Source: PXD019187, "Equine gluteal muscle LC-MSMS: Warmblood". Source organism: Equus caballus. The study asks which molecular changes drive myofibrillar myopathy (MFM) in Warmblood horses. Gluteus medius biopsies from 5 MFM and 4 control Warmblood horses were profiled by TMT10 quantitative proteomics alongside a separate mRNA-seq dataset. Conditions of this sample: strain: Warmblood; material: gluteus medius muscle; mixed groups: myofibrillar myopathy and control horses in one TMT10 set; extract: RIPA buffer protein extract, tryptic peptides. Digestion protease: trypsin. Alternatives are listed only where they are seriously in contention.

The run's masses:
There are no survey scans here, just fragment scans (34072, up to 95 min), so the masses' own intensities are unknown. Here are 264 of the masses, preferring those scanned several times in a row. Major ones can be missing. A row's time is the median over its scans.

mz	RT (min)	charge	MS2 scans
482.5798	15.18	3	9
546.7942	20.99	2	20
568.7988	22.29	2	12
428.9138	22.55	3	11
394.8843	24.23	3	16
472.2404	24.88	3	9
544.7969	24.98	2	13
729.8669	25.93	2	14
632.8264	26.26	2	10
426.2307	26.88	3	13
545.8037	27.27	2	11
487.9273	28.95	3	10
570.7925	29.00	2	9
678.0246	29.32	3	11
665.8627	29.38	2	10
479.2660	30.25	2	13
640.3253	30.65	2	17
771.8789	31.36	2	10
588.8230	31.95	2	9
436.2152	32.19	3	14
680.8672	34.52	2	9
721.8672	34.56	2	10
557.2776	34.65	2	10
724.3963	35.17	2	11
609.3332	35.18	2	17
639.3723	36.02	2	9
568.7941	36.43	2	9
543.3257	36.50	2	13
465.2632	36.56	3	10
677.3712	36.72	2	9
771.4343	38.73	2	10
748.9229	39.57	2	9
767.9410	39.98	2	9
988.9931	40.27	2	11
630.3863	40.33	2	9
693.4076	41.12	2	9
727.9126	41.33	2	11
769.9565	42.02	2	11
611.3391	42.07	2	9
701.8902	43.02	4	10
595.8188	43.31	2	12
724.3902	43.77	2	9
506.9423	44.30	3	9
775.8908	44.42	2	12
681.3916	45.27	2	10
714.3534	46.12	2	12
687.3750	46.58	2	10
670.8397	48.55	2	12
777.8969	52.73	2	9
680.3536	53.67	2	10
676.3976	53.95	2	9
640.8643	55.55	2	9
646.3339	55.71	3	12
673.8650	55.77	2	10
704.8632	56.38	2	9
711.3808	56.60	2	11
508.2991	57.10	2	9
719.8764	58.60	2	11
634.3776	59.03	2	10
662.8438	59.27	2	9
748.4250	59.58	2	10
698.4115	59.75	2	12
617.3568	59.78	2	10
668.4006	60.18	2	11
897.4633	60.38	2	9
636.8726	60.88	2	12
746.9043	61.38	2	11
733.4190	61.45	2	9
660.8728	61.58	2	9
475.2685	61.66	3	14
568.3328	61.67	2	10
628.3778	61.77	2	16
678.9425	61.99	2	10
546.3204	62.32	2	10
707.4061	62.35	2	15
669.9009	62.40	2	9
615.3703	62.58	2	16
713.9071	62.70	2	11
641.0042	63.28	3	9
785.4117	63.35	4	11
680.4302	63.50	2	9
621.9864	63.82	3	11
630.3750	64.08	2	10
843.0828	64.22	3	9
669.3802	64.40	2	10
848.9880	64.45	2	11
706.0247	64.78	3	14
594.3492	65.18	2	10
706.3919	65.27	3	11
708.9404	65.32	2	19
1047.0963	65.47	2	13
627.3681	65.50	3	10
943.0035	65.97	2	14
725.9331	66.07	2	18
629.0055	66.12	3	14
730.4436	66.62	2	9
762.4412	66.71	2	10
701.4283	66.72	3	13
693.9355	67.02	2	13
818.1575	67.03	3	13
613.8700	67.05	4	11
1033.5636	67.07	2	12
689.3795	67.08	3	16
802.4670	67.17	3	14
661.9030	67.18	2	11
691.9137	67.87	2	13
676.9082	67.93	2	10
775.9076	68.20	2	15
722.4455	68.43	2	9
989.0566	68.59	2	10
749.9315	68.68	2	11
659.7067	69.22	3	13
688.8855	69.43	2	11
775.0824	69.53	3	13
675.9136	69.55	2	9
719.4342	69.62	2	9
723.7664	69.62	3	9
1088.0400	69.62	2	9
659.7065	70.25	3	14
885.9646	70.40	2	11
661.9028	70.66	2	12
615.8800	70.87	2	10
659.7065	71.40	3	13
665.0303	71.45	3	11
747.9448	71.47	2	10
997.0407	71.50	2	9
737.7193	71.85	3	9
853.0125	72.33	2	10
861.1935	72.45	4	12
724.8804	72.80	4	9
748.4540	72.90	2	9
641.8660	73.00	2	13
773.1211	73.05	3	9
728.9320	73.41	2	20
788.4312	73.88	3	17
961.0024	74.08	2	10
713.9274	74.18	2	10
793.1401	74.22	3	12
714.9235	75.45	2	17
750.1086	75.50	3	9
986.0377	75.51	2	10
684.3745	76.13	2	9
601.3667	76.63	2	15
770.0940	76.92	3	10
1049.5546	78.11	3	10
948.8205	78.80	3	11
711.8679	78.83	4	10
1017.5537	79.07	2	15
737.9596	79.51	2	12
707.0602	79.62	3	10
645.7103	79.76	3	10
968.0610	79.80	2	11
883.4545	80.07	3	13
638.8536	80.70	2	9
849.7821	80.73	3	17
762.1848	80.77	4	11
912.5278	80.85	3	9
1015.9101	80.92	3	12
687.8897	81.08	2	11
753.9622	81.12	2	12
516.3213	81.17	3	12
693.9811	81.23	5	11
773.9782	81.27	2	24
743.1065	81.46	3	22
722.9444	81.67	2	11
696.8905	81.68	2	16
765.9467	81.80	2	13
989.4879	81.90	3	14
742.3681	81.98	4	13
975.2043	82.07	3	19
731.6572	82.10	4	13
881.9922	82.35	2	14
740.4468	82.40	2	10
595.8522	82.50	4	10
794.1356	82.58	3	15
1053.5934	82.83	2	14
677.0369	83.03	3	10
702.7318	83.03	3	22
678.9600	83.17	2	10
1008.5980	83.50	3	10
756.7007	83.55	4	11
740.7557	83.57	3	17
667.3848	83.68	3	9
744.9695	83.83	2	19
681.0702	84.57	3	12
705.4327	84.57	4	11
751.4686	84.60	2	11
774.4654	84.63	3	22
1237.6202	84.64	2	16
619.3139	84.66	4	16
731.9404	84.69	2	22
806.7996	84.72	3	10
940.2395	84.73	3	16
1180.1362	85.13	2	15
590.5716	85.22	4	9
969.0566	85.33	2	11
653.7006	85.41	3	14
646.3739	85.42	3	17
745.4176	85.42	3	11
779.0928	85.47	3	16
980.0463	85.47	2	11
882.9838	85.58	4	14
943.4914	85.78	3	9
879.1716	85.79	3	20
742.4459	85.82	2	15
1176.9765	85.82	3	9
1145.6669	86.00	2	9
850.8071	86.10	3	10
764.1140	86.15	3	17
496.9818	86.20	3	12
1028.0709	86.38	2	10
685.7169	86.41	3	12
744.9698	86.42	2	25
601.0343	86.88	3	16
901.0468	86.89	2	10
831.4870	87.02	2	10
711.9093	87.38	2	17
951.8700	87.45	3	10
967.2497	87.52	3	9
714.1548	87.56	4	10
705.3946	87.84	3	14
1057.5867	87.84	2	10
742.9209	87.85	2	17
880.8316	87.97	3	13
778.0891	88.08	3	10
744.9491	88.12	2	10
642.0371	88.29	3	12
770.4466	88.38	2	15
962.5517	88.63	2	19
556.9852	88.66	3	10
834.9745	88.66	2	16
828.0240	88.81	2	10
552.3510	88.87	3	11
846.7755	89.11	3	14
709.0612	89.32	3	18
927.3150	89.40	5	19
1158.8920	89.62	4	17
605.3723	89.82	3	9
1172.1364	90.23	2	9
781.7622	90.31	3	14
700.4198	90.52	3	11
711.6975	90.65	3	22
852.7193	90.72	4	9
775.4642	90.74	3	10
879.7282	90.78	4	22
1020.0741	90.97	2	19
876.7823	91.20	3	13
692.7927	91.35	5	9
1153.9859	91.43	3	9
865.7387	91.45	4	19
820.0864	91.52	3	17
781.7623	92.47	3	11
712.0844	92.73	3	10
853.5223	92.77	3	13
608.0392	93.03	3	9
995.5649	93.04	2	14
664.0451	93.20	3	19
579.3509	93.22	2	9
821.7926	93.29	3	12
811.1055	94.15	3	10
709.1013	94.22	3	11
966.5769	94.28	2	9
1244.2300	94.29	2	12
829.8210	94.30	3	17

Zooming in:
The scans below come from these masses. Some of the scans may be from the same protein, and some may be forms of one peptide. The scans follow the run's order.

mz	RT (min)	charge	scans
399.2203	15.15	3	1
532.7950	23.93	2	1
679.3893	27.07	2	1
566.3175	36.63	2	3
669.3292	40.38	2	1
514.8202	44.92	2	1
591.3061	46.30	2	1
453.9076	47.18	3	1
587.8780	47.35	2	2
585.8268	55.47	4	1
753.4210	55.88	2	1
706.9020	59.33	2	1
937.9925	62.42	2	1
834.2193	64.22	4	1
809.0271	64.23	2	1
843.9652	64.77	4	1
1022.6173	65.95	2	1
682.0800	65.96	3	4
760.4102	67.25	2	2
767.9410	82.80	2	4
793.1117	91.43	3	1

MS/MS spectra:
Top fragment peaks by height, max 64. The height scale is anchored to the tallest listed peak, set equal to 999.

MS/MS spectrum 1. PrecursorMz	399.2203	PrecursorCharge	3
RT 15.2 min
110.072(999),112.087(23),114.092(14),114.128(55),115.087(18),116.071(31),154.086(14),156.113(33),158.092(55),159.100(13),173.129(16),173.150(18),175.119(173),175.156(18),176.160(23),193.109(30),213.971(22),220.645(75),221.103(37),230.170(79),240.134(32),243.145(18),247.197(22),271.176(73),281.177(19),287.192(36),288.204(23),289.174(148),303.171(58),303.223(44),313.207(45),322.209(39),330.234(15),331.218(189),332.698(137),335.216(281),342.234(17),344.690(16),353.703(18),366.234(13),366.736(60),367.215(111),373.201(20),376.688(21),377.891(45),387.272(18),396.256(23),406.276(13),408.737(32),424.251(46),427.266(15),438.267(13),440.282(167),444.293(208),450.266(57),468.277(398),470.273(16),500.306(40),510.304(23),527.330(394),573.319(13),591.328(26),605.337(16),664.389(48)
Explained peaks: 175.12 [y1] | 288.20 [y2] | 387.27 [y3] | 444.29 [y4] | 591.33 [y5] | 331.22 [b1] | 468.28 [b2] | 605.34 [b3] | 303.17 [b3^2] | 376.69 [b4^2] | 158.09 [y1-NH3] | 271.18 [y2-NH3] | 427.27 [y4-NH3] | 527.33 [y5-CH4SO] | 664.39 [y6-CH4SO] | 450.27 [b2-H2O] | 303.22 [a1] | 440.28 [a2] | 377.89 [precursor-CH4SO^3] | 110.07 [immonium H] | 112.09 [immonium R-NH3] | 230.17 [cleaved tag]
Candidates, best first:
* (tmt)-THHM(ox)GVIR (prob. 99%)

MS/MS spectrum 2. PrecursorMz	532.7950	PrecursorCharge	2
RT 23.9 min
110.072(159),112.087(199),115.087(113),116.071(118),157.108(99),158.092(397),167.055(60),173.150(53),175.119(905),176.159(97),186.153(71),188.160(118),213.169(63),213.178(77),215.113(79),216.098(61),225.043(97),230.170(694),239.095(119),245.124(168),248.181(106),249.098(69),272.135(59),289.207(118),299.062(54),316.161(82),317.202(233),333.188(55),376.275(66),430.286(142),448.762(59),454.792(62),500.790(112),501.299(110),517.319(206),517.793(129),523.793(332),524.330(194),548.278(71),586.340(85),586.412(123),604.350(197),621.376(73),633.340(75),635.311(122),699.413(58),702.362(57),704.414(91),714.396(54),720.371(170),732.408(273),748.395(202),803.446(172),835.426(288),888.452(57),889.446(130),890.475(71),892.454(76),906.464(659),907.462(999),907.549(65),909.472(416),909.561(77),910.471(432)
Explained peaks: 175.12 [y1] | 333.19 [y3] | 548.28 [y5] | 635.31 [y6] | 748.40 [y7] | 317.20 [b1] | 430.29 [b2] | 517.32 [b3] | 604.35 [b4] | 732.41 [b5] | 803.45 [b6] | 890.48 [b7] | 157.11 [y1-H2O] | 158.09 [y1-NH3] | 245.12 [y2-NH3] | 316.16 [y3-NH3] | 586.34 [b4-H2O] | 714.40 [b5-H2O] | 289.21 [a1] | 704.41 [a5] | 523.79 [precursor-H2O^2] | 112.09 [immonium R-NH3] | 230.17 [cleaved tag]
Candidates, best first:
* (tmt)-SLSSQASR (prob. 99%)

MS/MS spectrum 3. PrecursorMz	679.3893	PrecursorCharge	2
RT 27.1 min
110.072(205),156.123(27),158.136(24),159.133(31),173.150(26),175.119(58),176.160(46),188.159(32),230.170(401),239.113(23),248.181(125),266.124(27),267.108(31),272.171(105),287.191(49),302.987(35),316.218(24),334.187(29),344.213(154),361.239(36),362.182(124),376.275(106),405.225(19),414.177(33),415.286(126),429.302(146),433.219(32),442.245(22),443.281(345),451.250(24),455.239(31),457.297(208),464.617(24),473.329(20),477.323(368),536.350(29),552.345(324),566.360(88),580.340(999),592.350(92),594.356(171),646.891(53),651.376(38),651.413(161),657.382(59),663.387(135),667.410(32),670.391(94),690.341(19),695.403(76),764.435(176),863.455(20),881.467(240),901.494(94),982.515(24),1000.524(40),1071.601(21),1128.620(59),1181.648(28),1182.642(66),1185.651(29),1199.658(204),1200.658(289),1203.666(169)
Explained peaks: 376.28 [y1] | 477.32 [y2] | 592.35 [y3] | 663.39 [y4] | 764.44 [y5] | 901.49 [y6] | 451.25 [y6^2] | 1071.60 [y8] | 287.19 [b1] | 344.21 [b2] | 457.30 [b3] | 594.36 [b4] | 695.40 [b5] | 881.47 [b7] | 982.52 [b8] | 442.25 [y6-H2O^2] | 863.46 [b7-H2O] | 316.22 [a2] | 429.30 [a3] | 566.36 [a4] | 667.41 [a5] | 670.39 [precursor-H2O^2] | 110.07 [immonium H] | 230.17 [cleaved tag]
Candidates, best first:
* (tmt)-GGLHTADTK(tmt) (prob. 99%)

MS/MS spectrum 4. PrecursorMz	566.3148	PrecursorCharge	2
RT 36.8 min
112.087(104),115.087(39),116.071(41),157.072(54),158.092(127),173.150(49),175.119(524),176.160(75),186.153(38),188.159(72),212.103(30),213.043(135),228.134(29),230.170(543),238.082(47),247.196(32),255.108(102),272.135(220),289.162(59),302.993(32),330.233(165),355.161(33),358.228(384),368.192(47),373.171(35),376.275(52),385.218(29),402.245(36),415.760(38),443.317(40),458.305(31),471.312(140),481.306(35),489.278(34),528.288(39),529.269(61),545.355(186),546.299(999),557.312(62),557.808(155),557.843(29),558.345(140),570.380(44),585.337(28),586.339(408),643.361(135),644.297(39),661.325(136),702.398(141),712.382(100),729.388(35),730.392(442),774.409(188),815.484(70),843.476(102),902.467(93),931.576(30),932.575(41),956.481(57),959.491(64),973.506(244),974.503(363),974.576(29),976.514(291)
Explained peaks: 175.12 [y1] | 289.16 [y2] | 402.25 [y3] | 489.28 [y4] | 546.30 [y5] | 661.33 [y6] | 774.41 [y7] | 358.23 [b1] | 471.31 [b2] | 586.34 [b3] | 643.36 [b4] | 730.39 [b5] | 843.48 [b6] | 158.09 [y1-NH3] | 272.14 [y2-NH3] | 385.22 [y3-NH3] | 528.29 [y5-H2O] | 529.27 [y5-NH3] | 644.30 [y6-NH3] | 712.38 [b5-H2O] | 330.23 [a1] | 443.32 [a2] | 558.35 [a3] | 702.40 [a5] | 815.48 [a6] | 557.31 [precursor-H2O^2] | 557.81 [precursor-NH3^2] | 228.13 [internal-LN] | 373.17 [internal-IDGS] | 112.09 [immonium R-NH3] | 230.17 [cleaved tag]
Candidates, best first:
* (tmt)-QIDGSLNR (prob. 99%)

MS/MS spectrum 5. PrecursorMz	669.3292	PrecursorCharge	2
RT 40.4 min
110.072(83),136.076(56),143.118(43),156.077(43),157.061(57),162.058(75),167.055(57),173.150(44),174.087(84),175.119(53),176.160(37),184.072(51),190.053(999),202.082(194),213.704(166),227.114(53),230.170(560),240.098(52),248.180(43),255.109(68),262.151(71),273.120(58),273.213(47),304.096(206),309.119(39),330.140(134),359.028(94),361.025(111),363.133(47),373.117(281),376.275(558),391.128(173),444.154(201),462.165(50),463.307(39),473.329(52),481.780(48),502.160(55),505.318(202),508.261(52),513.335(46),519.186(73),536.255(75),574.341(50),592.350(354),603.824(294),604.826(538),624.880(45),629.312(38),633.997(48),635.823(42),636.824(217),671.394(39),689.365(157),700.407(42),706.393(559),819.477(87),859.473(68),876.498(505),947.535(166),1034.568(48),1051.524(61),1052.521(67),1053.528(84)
Explained peaks: 376.28 [y1] | 505.32 [y2] | 592.35 [y3] | 706.39 [y4] | 819.48 [y5] | 876.50 [y6] | 947.54 [y7] | 1034.57 [y8] | 190.05 [b1] | 304.10 [b2] | 391.13 [b3] | 462.17 [b4] | 519.19 [b5] | 574.34 [y3-H2O] | 689.37 [y4-NH3] | 859.47 [y6-NH3] | 240.10 [b2-CH4SO] | 373.12 [b3-H2O] | 444.15 [b4-H2O] | 502.16 [b5-NH3] | 162.06 [a1] | 363.13 [a3] | 174.09 [internal-NS-CO] | 184.07 [internal-NS-H2O] | 202.08 [internal-NS] | 255.11 [internal-NSA-H2O] | 273.12 [internal-NSA] | 330.14 [internal-NSAG] | 230.17 [cleaved tag]
Candidates, best first:
* (ac)-M(ox)NSAGLNSEK(tmt) (prob. 99%)

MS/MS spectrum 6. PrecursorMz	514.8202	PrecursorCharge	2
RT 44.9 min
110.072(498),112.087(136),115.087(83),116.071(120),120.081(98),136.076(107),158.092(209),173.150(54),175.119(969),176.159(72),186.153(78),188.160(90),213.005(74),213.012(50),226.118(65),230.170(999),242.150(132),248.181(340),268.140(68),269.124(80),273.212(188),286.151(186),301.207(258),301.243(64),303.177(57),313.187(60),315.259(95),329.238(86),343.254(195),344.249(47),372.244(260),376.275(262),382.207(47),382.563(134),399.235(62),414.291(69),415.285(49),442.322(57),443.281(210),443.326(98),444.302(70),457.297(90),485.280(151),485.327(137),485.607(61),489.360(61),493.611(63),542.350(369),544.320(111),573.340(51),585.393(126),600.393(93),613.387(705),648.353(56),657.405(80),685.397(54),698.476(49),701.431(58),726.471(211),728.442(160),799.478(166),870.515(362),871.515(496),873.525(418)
Explained peaks: 175.12 [y1] | 303.18 [y2] | 544.32 [y5] | 657.41 [y6] | 728.44 [y7] | 301.21 [b1] | 372.24 [b2] | 485.33 [b3] | 542.35 [b4] | 613.39 [b5] | 726.47 [b6] | 158.09 [y1-NH3] | 286.15 [y2-NH3] | 399.24 [y3-NH3] | 273.21 [a1] | 344.25 [a2] | 585.39 [a5] | 698.48 [a6] | 242.15 [internal-ALG] | 313.19 [internal-ALQ] | 112.09 [immonium R-NH3] | 230.17 [cleaved tag]
Candidates, best first:
* (tmt)-AALGALQR (prob. 99%)

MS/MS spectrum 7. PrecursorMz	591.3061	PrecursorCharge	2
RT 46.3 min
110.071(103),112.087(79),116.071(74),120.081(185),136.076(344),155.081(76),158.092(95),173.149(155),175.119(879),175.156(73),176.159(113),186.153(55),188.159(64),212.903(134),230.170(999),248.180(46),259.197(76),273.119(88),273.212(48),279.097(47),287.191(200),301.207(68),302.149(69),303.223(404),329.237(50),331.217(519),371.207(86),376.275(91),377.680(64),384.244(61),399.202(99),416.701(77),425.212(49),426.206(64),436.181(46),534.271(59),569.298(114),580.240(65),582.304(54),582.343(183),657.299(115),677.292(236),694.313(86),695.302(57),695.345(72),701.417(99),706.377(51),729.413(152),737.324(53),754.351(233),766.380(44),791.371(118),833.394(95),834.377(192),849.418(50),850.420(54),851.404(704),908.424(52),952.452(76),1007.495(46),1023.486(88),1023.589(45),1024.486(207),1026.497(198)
Explained peaks: 175.12 [y1] | 657.30 [y5] | 754.35 [y6] | 377.68 [y6^2] | 851.40 [y7] | 426.21 [y7^2] | 331.22 [b1] | 582.34 [b4] | 729.41 [b5] | 1007.50 [b7] | 158.09 [y1-NH3] | 273.12 [y2-NH3] | 436.18 [y3-NH3] | 737.32 [y6-NH3] | 833.39 [y7-H2O] | 834.38 [y7-NH3] | 303.22 [a1] | 701.42 [a5] | 582.30 [precursor-H2O^2] | 155.08 [internal-PG] | 279.10 [internal-YD] | 302.15 [internal-PGF] | 399.20 [internal-PPGF] | 580.24 [internal-PGFYD] | 677.29 [internal-PPGFYD] | 112.09 [immonium R-NH3] | 120.08 [immonium F] | 136.08 [immonium Y] | 230.17 [cleaved tag]
Candidates, best first:
* (tmt)-TPPGFYDR (prob. 99%)

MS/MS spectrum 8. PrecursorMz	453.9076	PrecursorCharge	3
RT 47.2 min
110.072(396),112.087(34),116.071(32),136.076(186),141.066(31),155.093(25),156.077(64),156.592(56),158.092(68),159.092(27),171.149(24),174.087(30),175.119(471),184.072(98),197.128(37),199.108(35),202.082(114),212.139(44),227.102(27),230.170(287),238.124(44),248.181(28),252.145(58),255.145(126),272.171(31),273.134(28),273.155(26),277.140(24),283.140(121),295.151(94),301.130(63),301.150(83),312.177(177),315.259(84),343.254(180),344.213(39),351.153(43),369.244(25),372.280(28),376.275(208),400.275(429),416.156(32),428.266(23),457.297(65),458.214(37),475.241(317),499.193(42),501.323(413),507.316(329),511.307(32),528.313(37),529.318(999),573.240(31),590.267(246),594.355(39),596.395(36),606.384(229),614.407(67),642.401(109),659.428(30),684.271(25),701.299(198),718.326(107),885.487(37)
Explained peaks: 175.12 [y1] | 312.18 [y2] | 156.59 [y2^2] | 475.24 [y3] | 238.12 [y3^2] | 590.27 [y4] | 718.33 [y5] | 343.25 [b1] | 400.28 [b2] | 529.32 [b3] | 642.40 [b4] | 885.49 [b6] | 158.09 [y1-NH3] | 295.15 [y2-NH3] | 458.21 [y3-NH3] | 573.24 [y4-NH3] | 701.30 [y5-NH3] | 351.15 [y5-NH3^2] | 511.31 [b3-H2O] | 315.26 [a1] | 372.28 [a2] | 501.32 [a3] | 614.41 [a4] | 273.13 [internal-YH-CO] | 301.13 [internal-YH] | 416.16 [internal-DYH] | 110.07 [immonium H] | 112.09 [immonium R-NH3] | 136.08 [immonium Y] | 230.17 [cleaved tag]
Candidates, best first:
* (tmt)-LGELQDYHR (prob. 99%)

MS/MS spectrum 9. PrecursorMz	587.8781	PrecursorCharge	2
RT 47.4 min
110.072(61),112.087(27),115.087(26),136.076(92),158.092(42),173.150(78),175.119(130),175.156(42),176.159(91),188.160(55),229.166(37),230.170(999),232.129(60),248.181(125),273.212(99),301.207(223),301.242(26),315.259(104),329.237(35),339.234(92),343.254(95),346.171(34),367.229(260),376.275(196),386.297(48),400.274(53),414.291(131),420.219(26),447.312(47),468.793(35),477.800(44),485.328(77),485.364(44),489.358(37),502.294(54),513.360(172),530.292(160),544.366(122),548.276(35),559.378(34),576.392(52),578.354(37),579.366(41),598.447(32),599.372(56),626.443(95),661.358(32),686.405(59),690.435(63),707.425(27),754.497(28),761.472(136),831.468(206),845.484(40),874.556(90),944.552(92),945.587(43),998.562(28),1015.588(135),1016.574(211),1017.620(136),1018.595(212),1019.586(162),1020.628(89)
Explained peaks: 376.28 [y1] | 489.36 [y2] | 576.39 [y3] | 690.44 [y4] | 761.47 [y5] | 874.56 [y6] | 301.21 [b1] | 414.29 [b2] | 485.33 [b3] | 599.37 [b4] | 686.41 [b5] | 273.21 [a1] | 386.30 [a2] | 579.37 [precursor-NH3^2] | 230.17 [cleaved tag]
Candidates, best first:
* (tmt)-AIANSLK(tmt) (prob. 99%)

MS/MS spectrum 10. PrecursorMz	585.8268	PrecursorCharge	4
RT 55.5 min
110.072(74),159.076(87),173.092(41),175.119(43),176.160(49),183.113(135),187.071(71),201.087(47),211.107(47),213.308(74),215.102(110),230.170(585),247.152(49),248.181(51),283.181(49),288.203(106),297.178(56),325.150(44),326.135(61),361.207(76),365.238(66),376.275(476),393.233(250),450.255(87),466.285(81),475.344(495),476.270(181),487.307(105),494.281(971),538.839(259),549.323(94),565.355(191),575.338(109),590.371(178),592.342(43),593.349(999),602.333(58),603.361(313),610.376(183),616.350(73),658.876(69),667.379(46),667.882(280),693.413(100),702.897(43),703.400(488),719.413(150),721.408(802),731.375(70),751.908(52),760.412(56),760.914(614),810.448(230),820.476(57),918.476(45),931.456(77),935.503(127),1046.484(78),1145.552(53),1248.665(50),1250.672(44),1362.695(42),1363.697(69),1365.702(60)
Explained peaks: 376.28 [y1] | 475.34 [y2] | 590.37 [y3] | 719.41 [y4] | 538.84 [y5^2] | 603.36 [y6^2] | 667.88 [y7^2] | 703.40 [y8^2] | 760.91 [y9^2] | 810.45 [y10^2] | 393.23 [b1] | 494.28 [b2] | 593.35 [b3] | 721.41 [b4] | 820.48 [b5] | 935.50 [b6] | 658.88 [y7-H2O^2] | 751.91 [y9-H2O^2] | 476.27 [b2-H2O] | 575.34 [b3-H2O] | 918.48 [b6-NH3] | 365.24 [a1] | 466.29 [a2] | 565.36 [a3] | 693.41 [a4] | 159.08 [internal-DA-CO] | 173.09 [internal-AE-CO] | 187.07 [internal-DA] | 201.09 [internal-AE] | 215.10 [internal-VD] | 487.31 [internal-EK(tmt)] | 602.33 [internal-K(tmt)ED] | 616.35 [internal-EEK(tmt)] | 731.38 [internal-EK(tmt)ED] | 230.17 [cleaved tag]
Candidates, best first:
* (tmt)-YTVQVDAEEK(tmt)EDVK(tmt) (prob. 99%)

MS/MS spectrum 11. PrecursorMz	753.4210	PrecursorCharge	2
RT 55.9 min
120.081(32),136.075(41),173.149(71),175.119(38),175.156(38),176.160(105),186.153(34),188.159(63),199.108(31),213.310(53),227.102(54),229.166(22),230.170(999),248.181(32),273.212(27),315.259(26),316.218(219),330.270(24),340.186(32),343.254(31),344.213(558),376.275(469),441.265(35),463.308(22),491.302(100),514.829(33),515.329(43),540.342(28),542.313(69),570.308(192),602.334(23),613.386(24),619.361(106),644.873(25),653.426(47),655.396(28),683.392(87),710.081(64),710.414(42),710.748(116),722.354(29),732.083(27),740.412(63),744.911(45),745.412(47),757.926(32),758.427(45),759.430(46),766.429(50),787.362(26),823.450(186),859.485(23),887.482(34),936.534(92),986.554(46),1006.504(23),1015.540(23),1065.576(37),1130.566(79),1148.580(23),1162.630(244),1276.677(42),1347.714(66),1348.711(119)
Explained peaks: 376.28 [y1] | 491.30 [y2] | 619.36 [y3] | 766.43 [y4] | 823.45 [y5] | 936.53 [y6] | 1065.58 [y7] | 1162.63 [y8] | 344.21 [b1] | 441.27 [b2] | 570.31 [b3] | 683.39 [b4] | 740.41 [b5] | 887.48 [b6] | 1015.54 [b7] | 1130.57 [b8] | 602.33 [y3-NH3] | 316.22 [a1] | 542.31 [a3] | 655.40 [a4] | 859.49 [a6] | 744.91 [precursor-NH3^2] | 199.11 [internal-PE-CO] | 227.10 [internal-PE] | 340.19 [internal-PEL] | 120.08 [immonium F] | 230.17 [cleaved tag] | 745.41 [precursor-NH3^2 M+1]
Candidates, best first:
* (tmt)-NPELGFQDK(tmt) (prob. 99%)

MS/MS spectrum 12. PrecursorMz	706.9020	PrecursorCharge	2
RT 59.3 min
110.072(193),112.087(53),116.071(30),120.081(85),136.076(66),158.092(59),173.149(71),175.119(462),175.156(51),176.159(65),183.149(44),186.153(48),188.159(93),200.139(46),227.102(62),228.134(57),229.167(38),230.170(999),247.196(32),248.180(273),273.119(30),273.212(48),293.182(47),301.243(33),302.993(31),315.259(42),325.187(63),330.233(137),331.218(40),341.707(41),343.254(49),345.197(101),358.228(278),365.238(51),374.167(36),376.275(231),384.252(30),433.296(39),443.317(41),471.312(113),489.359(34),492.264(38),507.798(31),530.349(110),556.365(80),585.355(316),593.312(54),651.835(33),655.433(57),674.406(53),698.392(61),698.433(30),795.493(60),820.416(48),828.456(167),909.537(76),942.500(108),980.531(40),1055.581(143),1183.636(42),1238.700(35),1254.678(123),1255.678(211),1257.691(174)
Explained peaks: 175.12 [y1] | 828.46 [y7] | 942.50 [y8] | 1055.58 [y9] | 358.23 [b1] | 471.31 [b2] | 585.36 [b3] | 795.49 [b5] | 909.54 [b6] | 1238.70 [b9] | 158.09 [y1-NH3] | 273.12 [y2-NH3] | 374.17 [y3-NH3] | 330.23 [a1] | 443.32 [a2] | 698.39 [precursor-NH3^2] | 325.19 [internal-LNP] | 112.09 [immonium R-NH3] | 230.17 [cleaved tag]
Candidates, best first:
* (tmt)-QLNPINLTDR (prob. 99%)

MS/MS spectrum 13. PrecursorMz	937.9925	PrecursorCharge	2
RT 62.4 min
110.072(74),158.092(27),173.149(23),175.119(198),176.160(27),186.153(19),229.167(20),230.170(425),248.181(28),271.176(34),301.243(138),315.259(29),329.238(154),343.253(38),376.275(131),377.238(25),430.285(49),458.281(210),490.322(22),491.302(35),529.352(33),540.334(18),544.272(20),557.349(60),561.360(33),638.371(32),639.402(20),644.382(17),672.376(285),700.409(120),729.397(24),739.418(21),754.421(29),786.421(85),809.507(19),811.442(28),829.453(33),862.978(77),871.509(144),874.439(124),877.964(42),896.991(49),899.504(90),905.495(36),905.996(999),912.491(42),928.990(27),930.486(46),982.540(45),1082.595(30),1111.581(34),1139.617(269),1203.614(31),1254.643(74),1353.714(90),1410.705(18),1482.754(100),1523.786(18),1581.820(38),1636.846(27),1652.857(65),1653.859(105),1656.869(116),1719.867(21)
Explained peaks: 175.12 [y1] | 700.41 [y7] | 829.45 [y8] | 1203.61 [y12] | 329.24 [b1] | 458.28 [b2] | 557.35 [b3] | 672.38 [b4] | 729.40 [b5] | 786.42 [b6] | 899.50 [b7] | 158.09 [y1-NH3] | 271.18 [y2-NH3] | 811.44 [y8-H2O] | 912.49 [y9-CH4SO] | 1082.60 [y11-CH4SO] | 1139.62 [y12-CH4SO] | 1254.64 [y13-CH4SO] | 1353.71 [y14-CH4SO] | 1482.75 [y15-CH4SO] | 982.54 [b8-CH4SO] | 1111.58 [b9-CH4SO] | 1410.71 [b13-CH4SO] | 1523.79 [b14-CH4SO] | 301.24 [a1] | 430.29 [a2] | 644.38 [a4] | 871.51 [a7] | 906.00 [precursor-CH4SO^2] | 928.99 [precursor-H2O^2] | 230.17 [cleaved tag]
Candidates, best first:
* (tmt)-VEVDGGIM(ox)EGGGQILR (prob. 99%)

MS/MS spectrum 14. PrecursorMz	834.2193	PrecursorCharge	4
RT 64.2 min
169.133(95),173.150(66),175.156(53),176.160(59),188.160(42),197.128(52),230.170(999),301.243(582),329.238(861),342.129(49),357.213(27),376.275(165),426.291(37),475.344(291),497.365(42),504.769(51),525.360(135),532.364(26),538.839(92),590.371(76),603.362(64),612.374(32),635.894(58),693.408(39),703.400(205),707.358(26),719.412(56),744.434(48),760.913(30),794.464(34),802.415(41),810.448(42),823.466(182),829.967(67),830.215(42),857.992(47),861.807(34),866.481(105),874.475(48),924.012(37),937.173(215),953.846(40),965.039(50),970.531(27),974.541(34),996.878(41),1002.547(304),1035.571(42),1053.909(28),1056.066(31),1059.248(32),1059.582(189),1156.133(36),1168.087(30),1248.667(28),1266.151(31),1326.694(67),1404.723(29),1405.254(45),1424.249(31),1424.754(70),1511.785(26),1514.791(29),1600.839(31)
Compared with scan 10, the neutral mass is about 993.57 Da heavier. The peaks in common include that scan's y2, y3, y4, y5^2, y6^2, y8^2, y9^2 and y10^2.
Explained peaks: 376.28 [y1] | 475.34 [y2] | 590.37 [y3] | 719.41 [y4] | 538.84 [y5^2] | 603.36 [y6^2] | 703.40 [y8^2] | 760.91 [y9^2] | 810.45 [y10^2] | 874.48 [y11^2] | 924.01 [y12^2] | 974.54 [y13^2] | 1056.07 [y14^2] | 823.47 [y15^3] | 861.81 [y16^3] | 1405.25 [y18^2] | 937.17 [y18^3] | 1002.55 [y20^3] | 329.24 [b1] | 426.29 [b2] | 525.36 [b3] | 866.48 [b6] | 612.37 [b7^2] | 744.43 [b9^2] | 857.99 [b11^2] | 965.04 [b13^2] | 953.85 [b19^3] | 301.24 [a1] | 497.37 [a3] | 829.97 [precursor-NH3^4] | 169.13 [internal-PV-CO] | 197.13 [internal-PV] | 342.13 [internal-PED] | 230.17 [cleaved tag] | 830.22 [precursor-NH3^4 M+1]
Candidates, best first:
* (tmt)-VPVPEDK(tmt)YTVQVDAEEK(tmt)EDVK(tmt) (prob. 99%)

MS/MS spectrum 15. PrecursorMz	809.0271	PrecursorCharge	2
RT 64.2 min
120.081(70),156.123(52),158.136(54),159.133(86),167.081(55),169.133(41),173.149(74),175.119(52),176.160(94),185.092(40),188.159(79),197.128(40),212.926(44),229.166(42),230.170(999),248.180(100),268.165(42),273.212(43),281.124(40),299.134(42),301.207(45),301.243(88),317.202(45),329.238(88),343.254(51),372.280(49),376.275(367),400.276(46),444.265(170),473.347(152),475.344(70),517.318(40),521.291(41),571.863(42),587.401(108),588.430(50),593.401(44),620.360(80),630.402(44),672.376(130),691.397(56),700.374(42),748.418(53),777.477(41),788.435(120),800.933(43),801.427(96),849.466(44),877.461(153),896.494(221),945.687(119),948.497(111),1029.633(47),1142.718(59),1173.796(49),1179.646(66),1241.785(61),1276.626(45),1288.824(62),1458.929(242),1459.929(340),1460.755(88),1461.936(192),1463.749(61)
Explained peaks: 376.28 [y1] | 475.34 [y2] | 588.43 [y3] | 945.69 [y4] | 473.35 [y4^2] | 1173.80 [y6] | 587.40 [y6^2] | 1288.82 [y7] | 329.24 [b1] | 444.27 [b2] | 672.38 [b4] | 1029.63 [b5] | 1142.72 [b6] | 571.86 [b6^2] | 1241.79 [b7] | 301.24 [a1] | 230.17 [cleaved tag]
Candidates, best first:
* (tmt)-VDLDK(tmt)LVK(tmt) (prob. 99%)

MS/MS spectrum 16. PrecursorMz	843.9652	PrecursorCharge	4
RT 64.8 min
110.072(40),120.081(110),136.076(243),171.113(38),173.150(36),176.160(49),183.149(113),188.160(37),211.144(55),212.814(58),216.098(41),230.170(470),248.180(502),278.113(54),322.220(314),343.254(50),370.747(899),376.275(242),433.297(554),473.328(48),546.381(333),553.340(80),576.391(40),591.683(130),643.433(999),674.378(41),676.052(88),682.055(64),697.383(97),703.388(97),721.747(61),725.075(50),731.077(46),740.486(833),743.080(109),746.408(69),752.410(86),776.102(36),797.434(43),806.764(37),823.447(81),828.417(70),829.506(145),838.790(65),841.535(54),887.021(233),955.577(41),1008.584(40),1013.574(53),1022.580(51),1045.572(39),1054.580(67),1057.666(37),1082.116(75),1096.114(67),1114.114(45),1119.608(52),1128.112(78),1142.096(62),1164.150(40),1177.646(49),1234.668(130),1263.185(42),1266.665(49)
Explained peaks: 376.28 [y1] | 433.30 [y2] | 546.38 [y3] | 643.43 [y4] | 322.22 [y4^2] | 740.49 [y5] | 370.75 [y5^2] | 841.54 [y6] | 955.58 [y7] | 343.25 [b1] | 1057.67 [b5] | 829.51 [b8^2] | 553.34 [b8^3] | 887.02 [b9^2] | 591.68 [b9^3] | 674.38 [b11^3] | 1054.58 [b12^2] | 703.39 [b12^3] | 1128.11 [b13^2] | 752.41 [b13^3] | 806.76 [b14^3] | 1266.67 [b15^2] | 1045.57 [b12-H2O^2] | 1119.61 [b13-NH3^2] | 171.11 [internal-LG] | 183.15 [internal-PL-CO] | 211.14 [internal-PL] | 216.10 [internal-NT] | 278.11 [internal-YN] | 120.08 [immonium F] | 136.08 [immonium Y] | 230.17 [cleaved tag]
Candidates, best first:
* (tmt)-LK(tmt)EVEK(tmt)QDDM(ox)TSFYNTPPLGK(tmt) (prob. 99%)

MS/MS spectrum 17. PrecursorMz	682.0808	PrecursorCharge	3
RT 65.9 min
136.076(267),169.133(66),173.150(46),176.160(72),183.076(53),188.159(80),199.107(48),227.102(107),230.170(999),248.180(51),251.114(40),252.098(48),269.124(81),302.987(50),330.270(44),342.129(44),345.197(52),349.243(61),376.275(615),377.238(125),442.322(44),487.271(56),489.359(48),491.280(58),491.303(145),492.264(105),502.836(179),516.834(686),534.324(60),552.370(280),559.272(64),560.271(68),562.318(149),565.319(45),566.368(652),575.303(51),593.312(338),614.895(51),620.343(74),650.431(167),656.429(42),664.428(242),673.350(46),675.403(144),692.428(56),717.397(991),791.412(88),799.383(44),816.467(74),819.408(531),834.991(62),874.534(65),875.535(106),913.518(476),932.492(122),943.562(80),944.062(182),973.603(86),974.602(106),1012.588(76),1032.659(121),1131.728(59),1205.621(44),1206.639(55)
Explained peaks: 376.28 [y1] | 491.30 [y2] | 620.34 [y3] | 717.40 [y4] | 816.47 [y5] | 913.52 [y6] | 1012.59 [y7] | 377.24 [b1] | 491.28 [b2] | 562.32 [b3] | 675.40 [b4] | 1032.66 [b5] | 516.83 [b5^2] | 1131.73 [b6] | 566.37 [b6^2] | 614.90 [b7^2] | 664.43 [b8^2] | 834.99 [b11^2] | 349.24 [a1] | 534.32 [a3] | 199.11 [internal-PE-CO] | 227.10 [internal-PE] | 342.13 [internal-PED] | 656.43 [internal-NALK(tmt)] | 230.17 [cleaved tag]
Candidates, best first:
* (tmt)-FNALK(tmt)VPVPEDK(tmt) (prob. 99%)

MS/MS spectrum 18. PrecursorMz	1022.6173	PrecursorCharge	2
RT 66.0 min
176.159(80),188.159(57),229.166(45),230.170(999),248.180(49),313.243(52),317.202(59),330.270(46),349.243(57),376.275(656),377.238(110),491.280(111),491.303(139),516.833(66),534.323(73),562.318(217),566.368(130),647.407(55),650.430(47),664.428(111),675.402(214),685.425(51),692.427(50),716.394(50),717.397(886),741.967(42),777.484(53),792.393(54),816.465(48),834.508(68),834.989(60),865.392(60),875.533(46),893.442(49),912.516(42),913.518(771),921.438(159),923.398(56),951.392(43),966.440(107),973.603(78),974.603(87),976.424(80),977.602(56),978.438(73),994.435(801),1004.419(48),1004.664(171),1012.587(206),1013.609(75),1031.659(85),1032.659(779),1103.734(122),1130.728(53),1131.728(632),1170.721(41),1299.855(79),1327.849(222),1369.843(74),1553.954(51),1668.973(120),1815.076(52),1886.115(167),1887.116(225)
Same neutral mass as scan 17, at another charge and at about the same time. The peaks in common include that scan's b8^2, b11^2, y1, y2, y4, y5, y6 and y7.
Explained peaks: 376.28 [y1] | 491.30 [y2] | 717.40 [y4] | 816.47 [y5] | 913.52 [y6] | 1012.59 [y7] | 1369.84 [y8] | 685.43 [y8^2] | 741.97 [y9^2] | 834.51 [y11^2] | 377.24 [b1] | 491.28 [b2] | 562.32 [b3] | 675.40 [b4] | 1032.66 [b5] | 1131.73 [b6] | 566.37 [b6^2] | 1327.85 [b8] | 664.43 [b8^2] | 1553.95 [b10] | 1668.97 [b11] | 834.99 [b11^2] | 349.24 [a1] | 534.32 [a3] | 647.41 [a4] | 1004.66 [a5] | 1103.73 [a6] | 1299.86 [a8] | 1013.61 [precursor-H2O^2] | 230.17 [cleaved tag]
Candidates, best first:
* (tmt)-FNALK(tmt)VPVPEDK(tmt) (prob. 99%)

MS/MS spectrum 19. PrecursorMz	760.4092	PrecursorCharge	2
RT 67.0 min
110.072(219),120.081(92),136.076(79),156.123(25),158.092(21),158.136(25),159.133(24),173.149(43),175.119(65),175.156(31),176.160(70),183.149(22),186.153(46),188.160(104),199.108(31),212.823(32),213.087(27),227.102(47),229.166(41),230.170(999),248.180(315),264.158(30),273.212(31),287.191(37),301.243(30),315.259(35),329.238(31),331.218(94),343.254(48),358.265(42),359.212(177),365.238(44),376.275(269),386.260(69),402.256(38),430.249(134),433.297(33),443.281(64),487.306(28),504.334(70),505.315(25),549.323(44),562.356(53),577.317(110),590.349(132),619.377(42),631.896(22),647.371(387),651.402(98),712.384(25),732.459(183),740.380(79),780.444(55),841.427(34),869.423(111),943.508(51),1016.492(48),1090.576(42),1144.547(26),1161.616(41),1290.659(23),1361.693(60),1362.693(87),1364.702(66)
Explained peaks: 376.28 [y1] | 504.33 [y2] | 651.40 [y3] | 780.44 [y4] | 943.51 [y5] | 1090.58 [y6] | 1161.62 [y7] | 359.21 [b1] | 430.25 [b2] | 577.32 [b3] | 740.38 [b4] | 869.42 [b5] | 1016.49 [b6] | 1144.55 [b7] | 358.27 [y1-H2O] | 487.31 [y2-NH3] | 331.22 [a1] | 402.26 [a2] | 549.32 [a3] | 712.38 [a4] | 841.43 [a5] | 120.08 [immonium F] | 136.08 [immonium Y] | 230.17 [cleaved tag]
Candidates, best first:
* (tmt)-EAFYEFQK(tmt) (prob. 99%)

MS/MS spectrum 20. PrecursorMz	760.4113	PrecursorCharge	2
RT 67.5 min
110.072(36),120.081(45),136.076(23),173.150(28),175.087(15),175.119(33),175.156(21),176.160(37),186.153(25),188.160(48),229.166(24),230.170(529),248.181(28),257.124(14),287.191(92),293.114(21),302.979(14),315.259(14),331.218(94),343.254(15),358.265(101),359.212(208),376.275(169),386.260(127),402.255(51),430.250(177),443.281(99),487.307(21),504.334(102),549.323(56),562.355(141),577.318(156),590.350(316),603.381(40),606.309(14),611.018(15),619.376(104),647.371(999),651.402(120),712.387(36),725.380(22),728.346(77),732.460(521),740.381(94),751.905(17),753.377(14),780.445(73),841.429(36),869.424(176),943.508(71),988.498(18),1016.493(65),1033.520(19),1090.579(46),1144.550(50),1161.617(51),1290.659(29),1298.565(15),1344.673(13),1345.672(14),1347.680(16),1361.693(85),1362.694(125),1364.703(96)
The same precursor as scan 19 and at about the same time. The peaks in common include that scan's b7, y1, y2, y3, y4, y5, y6 and y7.
Explained peaks: 376.28 [y1] | 504.33 [y2] | 651.40 [y3] | 780.45 [y4] | 943.51 [y5] | 1090.58 [y6] | 1161.62 [y7] | 359.21 [b1] | 430.25 [b2] | 577.32 [b3] | 740.38 [b4] | 869.42 [b5] | 1016.49 [b6] | 1144.55 [b7] | 358.27 [y1-H2O] | 487.31 [y2-NH3] | 331.22 [a1] | 402.26 [a2] | 549.32 [a3] | 712.39 [a4] | 841.43 [a5] | 988.50 [a6] | 751.91 [precursor-NH3^2] | 120.08 [immonium F] | 136.08 [immonium Y] | 230.17 [cleaved tag]
Candidates, best first:
* (tmt)-EAFYEFQK(tmt) (prob. 99%)

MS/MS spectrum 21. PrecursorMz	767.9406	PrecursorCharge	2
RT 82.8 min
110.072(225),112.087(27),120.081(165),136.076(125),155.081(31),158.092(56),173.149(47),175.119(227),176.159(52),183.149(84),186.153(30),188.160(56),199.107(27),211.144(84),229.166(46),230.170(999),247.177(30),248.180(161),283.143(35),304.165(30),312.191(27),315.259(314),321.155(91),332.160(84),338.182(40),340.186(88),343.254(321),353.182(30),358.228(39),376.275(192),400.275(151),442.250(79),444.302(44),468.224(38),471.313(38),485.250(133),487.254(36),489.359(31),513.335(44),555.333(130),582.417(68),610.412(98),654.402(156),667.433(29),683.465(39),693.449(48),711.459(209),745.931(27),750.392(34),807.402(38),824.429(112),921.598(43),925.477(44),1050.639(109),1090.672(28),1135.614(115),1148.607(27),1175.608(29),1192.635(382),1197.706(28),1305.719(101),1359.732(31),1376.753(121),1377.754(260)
Explained peaks: 175.12 [y1] | 338.18 [y2] | 485.25 [y3] | 824.43 [y6] | 925.48 [y7] | 1135.61 [y9] | 1192.64 [y10] | 343.25 [b1] | 400.28 [b2] | 610.41 [b4] | 711.46 [b5] | 921.60 [b7] | 1050.64 [b8] | 1197.71 [b9] | 158.09 [y1-NH3] | 321.16 [y2-NH3] | 468.22 [y3-NH3] | 807.40 [y6-NH3] | 1175.61 [y10-NH3] | 693.45 [b5-H2O] | 315.26 [a1] | 582.42 [a4] | 683.47 [a5] | 155.08 [internal-GP] | 183.15 [internal-PI-CO] | 199.11 [internal-TP] | 211.14 [internal-PI] | 312.19 [internal-PIT] | 340.19 [internal-PLE] | 487.25 [internal-PLEF] | 112.09 [immonium R-NH3] | 120.08 [immonium F] | 136.08 [immonium Y] | 230.17 [cleaved tag]
Candidates, best first:
* (tmt)-IGPITPLEFYR (prob. 99%)

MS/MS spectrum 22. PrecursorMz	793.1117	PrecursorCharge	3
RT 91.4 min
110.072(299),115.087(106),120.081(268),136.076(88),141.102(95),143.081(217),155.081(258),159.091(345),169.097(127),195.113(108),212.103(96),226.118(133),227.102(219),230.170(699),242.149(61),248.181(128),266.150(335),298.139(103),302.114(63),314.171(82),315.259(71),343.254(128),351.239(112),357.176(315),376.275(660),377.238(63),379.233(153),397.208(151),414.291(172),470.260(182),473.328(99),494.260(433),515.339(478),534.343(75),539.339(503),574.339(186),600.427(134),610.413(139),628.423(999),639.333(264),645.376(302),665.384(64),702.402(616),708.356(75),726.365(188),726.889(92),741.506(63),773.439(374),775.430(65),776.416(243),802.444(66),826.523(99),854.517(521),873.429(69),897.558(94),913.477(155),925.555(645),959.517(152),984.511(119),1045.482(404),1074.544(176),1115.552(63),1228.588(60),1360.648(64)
Explained peaks: 376.28 [y1] | 539.34 [y2] | 702.40 [y3] | 773.44 [y4] | 959.52 [y5] | 1074.54 [y6] | 726.89 [y10^2] | 343.25 [b1] | 414.29 [b2] | 515.34 [b3] | 628.42 [b4] | 854.52 [b6] | 925.56 [b7] | 610.41 [b4-H2O] | 315.26 [a1] | 600.43 [a4] | 826.52 [a6] | 897.56 [a7] | 141.10 [internal-AP-CO] | 169.10 [internal-AP] | 195.11 [internal-PP] | 227.10 [internal-PE] | 266.15 [internal-APP] | 298.14 [internal-PEA] | 302.11 [internal-DW] | 379.23 [internal-PPAI] | 397.21 [internal-PAID] | 494.26 [internal-PPAID] | 136.08 [immonium Y] | 159.09 [immonium W] | 230.17 [cleaved tag]
Candidates, best first:
* (tmt)-LATLPEAPPAIDWAYYK(tmt) (prob. 99%)

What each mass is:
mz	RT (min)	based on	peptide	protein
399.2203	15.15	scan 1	(tmt)-THHM(ox)GVIR	IBA57
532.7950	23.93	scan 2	(tmt)-SLSSQASR	FN3KRP
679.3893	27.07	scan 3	(tmt)-GGLHTADTK(tmt)	RTCA
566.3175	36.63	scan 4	(tmt)-QIDGSLNR	PHKB
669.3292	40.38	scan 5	(ac)-M(ox)NSAGLNSEK(tmt)	BLMH
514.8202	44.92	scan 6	(tmt)-AALGALQR	IBA57
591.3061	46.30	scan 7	(tmt)-TPPGFYDR	PHKB
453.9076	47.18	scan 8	(tmt)-LGELQDYHR	IBA57
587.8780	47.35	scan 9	(tmt)-AIANSLK(tmt)	ATP5PD
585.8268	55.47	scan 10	(tmt)-YTVQVDAEEK(tmt)EDVK(tmt)	ATP5PD
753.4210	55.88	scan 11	(tmt)-NPELGFQDK(tmt)	PHKB
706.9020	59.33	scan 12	(tmt)-QLNPINLTDR	RTCA
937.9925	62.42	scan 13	(tmt)-VEVDGGIM(ox)EGGGQILR	RTCA
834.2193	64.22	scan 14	(tmt)-VPVPEDK(tmt)YTVQVDAEEK(tmt)EDVK(tmt)	ATP5PD
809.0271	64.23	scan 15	(tmt)-VDLDK(tmt)LVK(tmt)	PHKB
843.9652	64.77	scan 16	(tmt)-LK(tmt)EVEK(tmt)QDDM(ox)TSFYNTPPLGK(tmt)	PHKB
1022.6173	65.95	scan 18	(tmt)-FNALK(tmt)VPVPEDK(tmt)	ATP5PD
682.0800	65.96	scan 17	(tmt)-FNALK(tmt)VPVPEDK(tmt)	ATP5PD
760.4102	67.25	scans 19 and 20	(tmt)-EAFYEFQK(tmt)	PHKB
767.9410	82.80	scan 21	(tmt)-IGPITPLEFYR	BLMH
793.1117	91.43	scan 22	(tmt)-LATLPEAPPAIDWAYYK(tmt)	ATP5PD

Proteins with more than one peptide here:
- Scans 1, 6 and 8: 3 peptides of Iron-sulfur cluster assembly factor IBA57 (IBA57, F7ADX1). These scans cover residues 172-179, 255-263 and 311-318 of its 398 residues.
- Scans 3, 12 and 13: 3 peptides of RNA 3'-terminal phosphate cyclase (RTCA, A0A9L0SKJ4). These scans cover residues 6-21, 86-94 and 177-186 of its 366 residues.
- Scans 4, 7, 11, 15, 16, 19 and 20: 6 peptides of Phosphorylase b kinase regulatory subunit (PHKB, A0A3Q2HJD6). These scans cover residues 929-944, 1013-1037 and 1042-1062 of its 1093 residues.
- Scans 5 and 21: 2 peptides of Bleomycin hydrolase (BLMH, A0A9L0SFE8). These scans cover residues 148-157 and 392-402 of its 615 residues.
- Scans 9, 10, 14, 17, 18 and 22: 5 peptides of ATP synthase peripheral stalk subunit d (ATP5PD, A0A9L0TAI0). These scans cover residues 64-70, 80-96 and 112-137 of its 199 residues.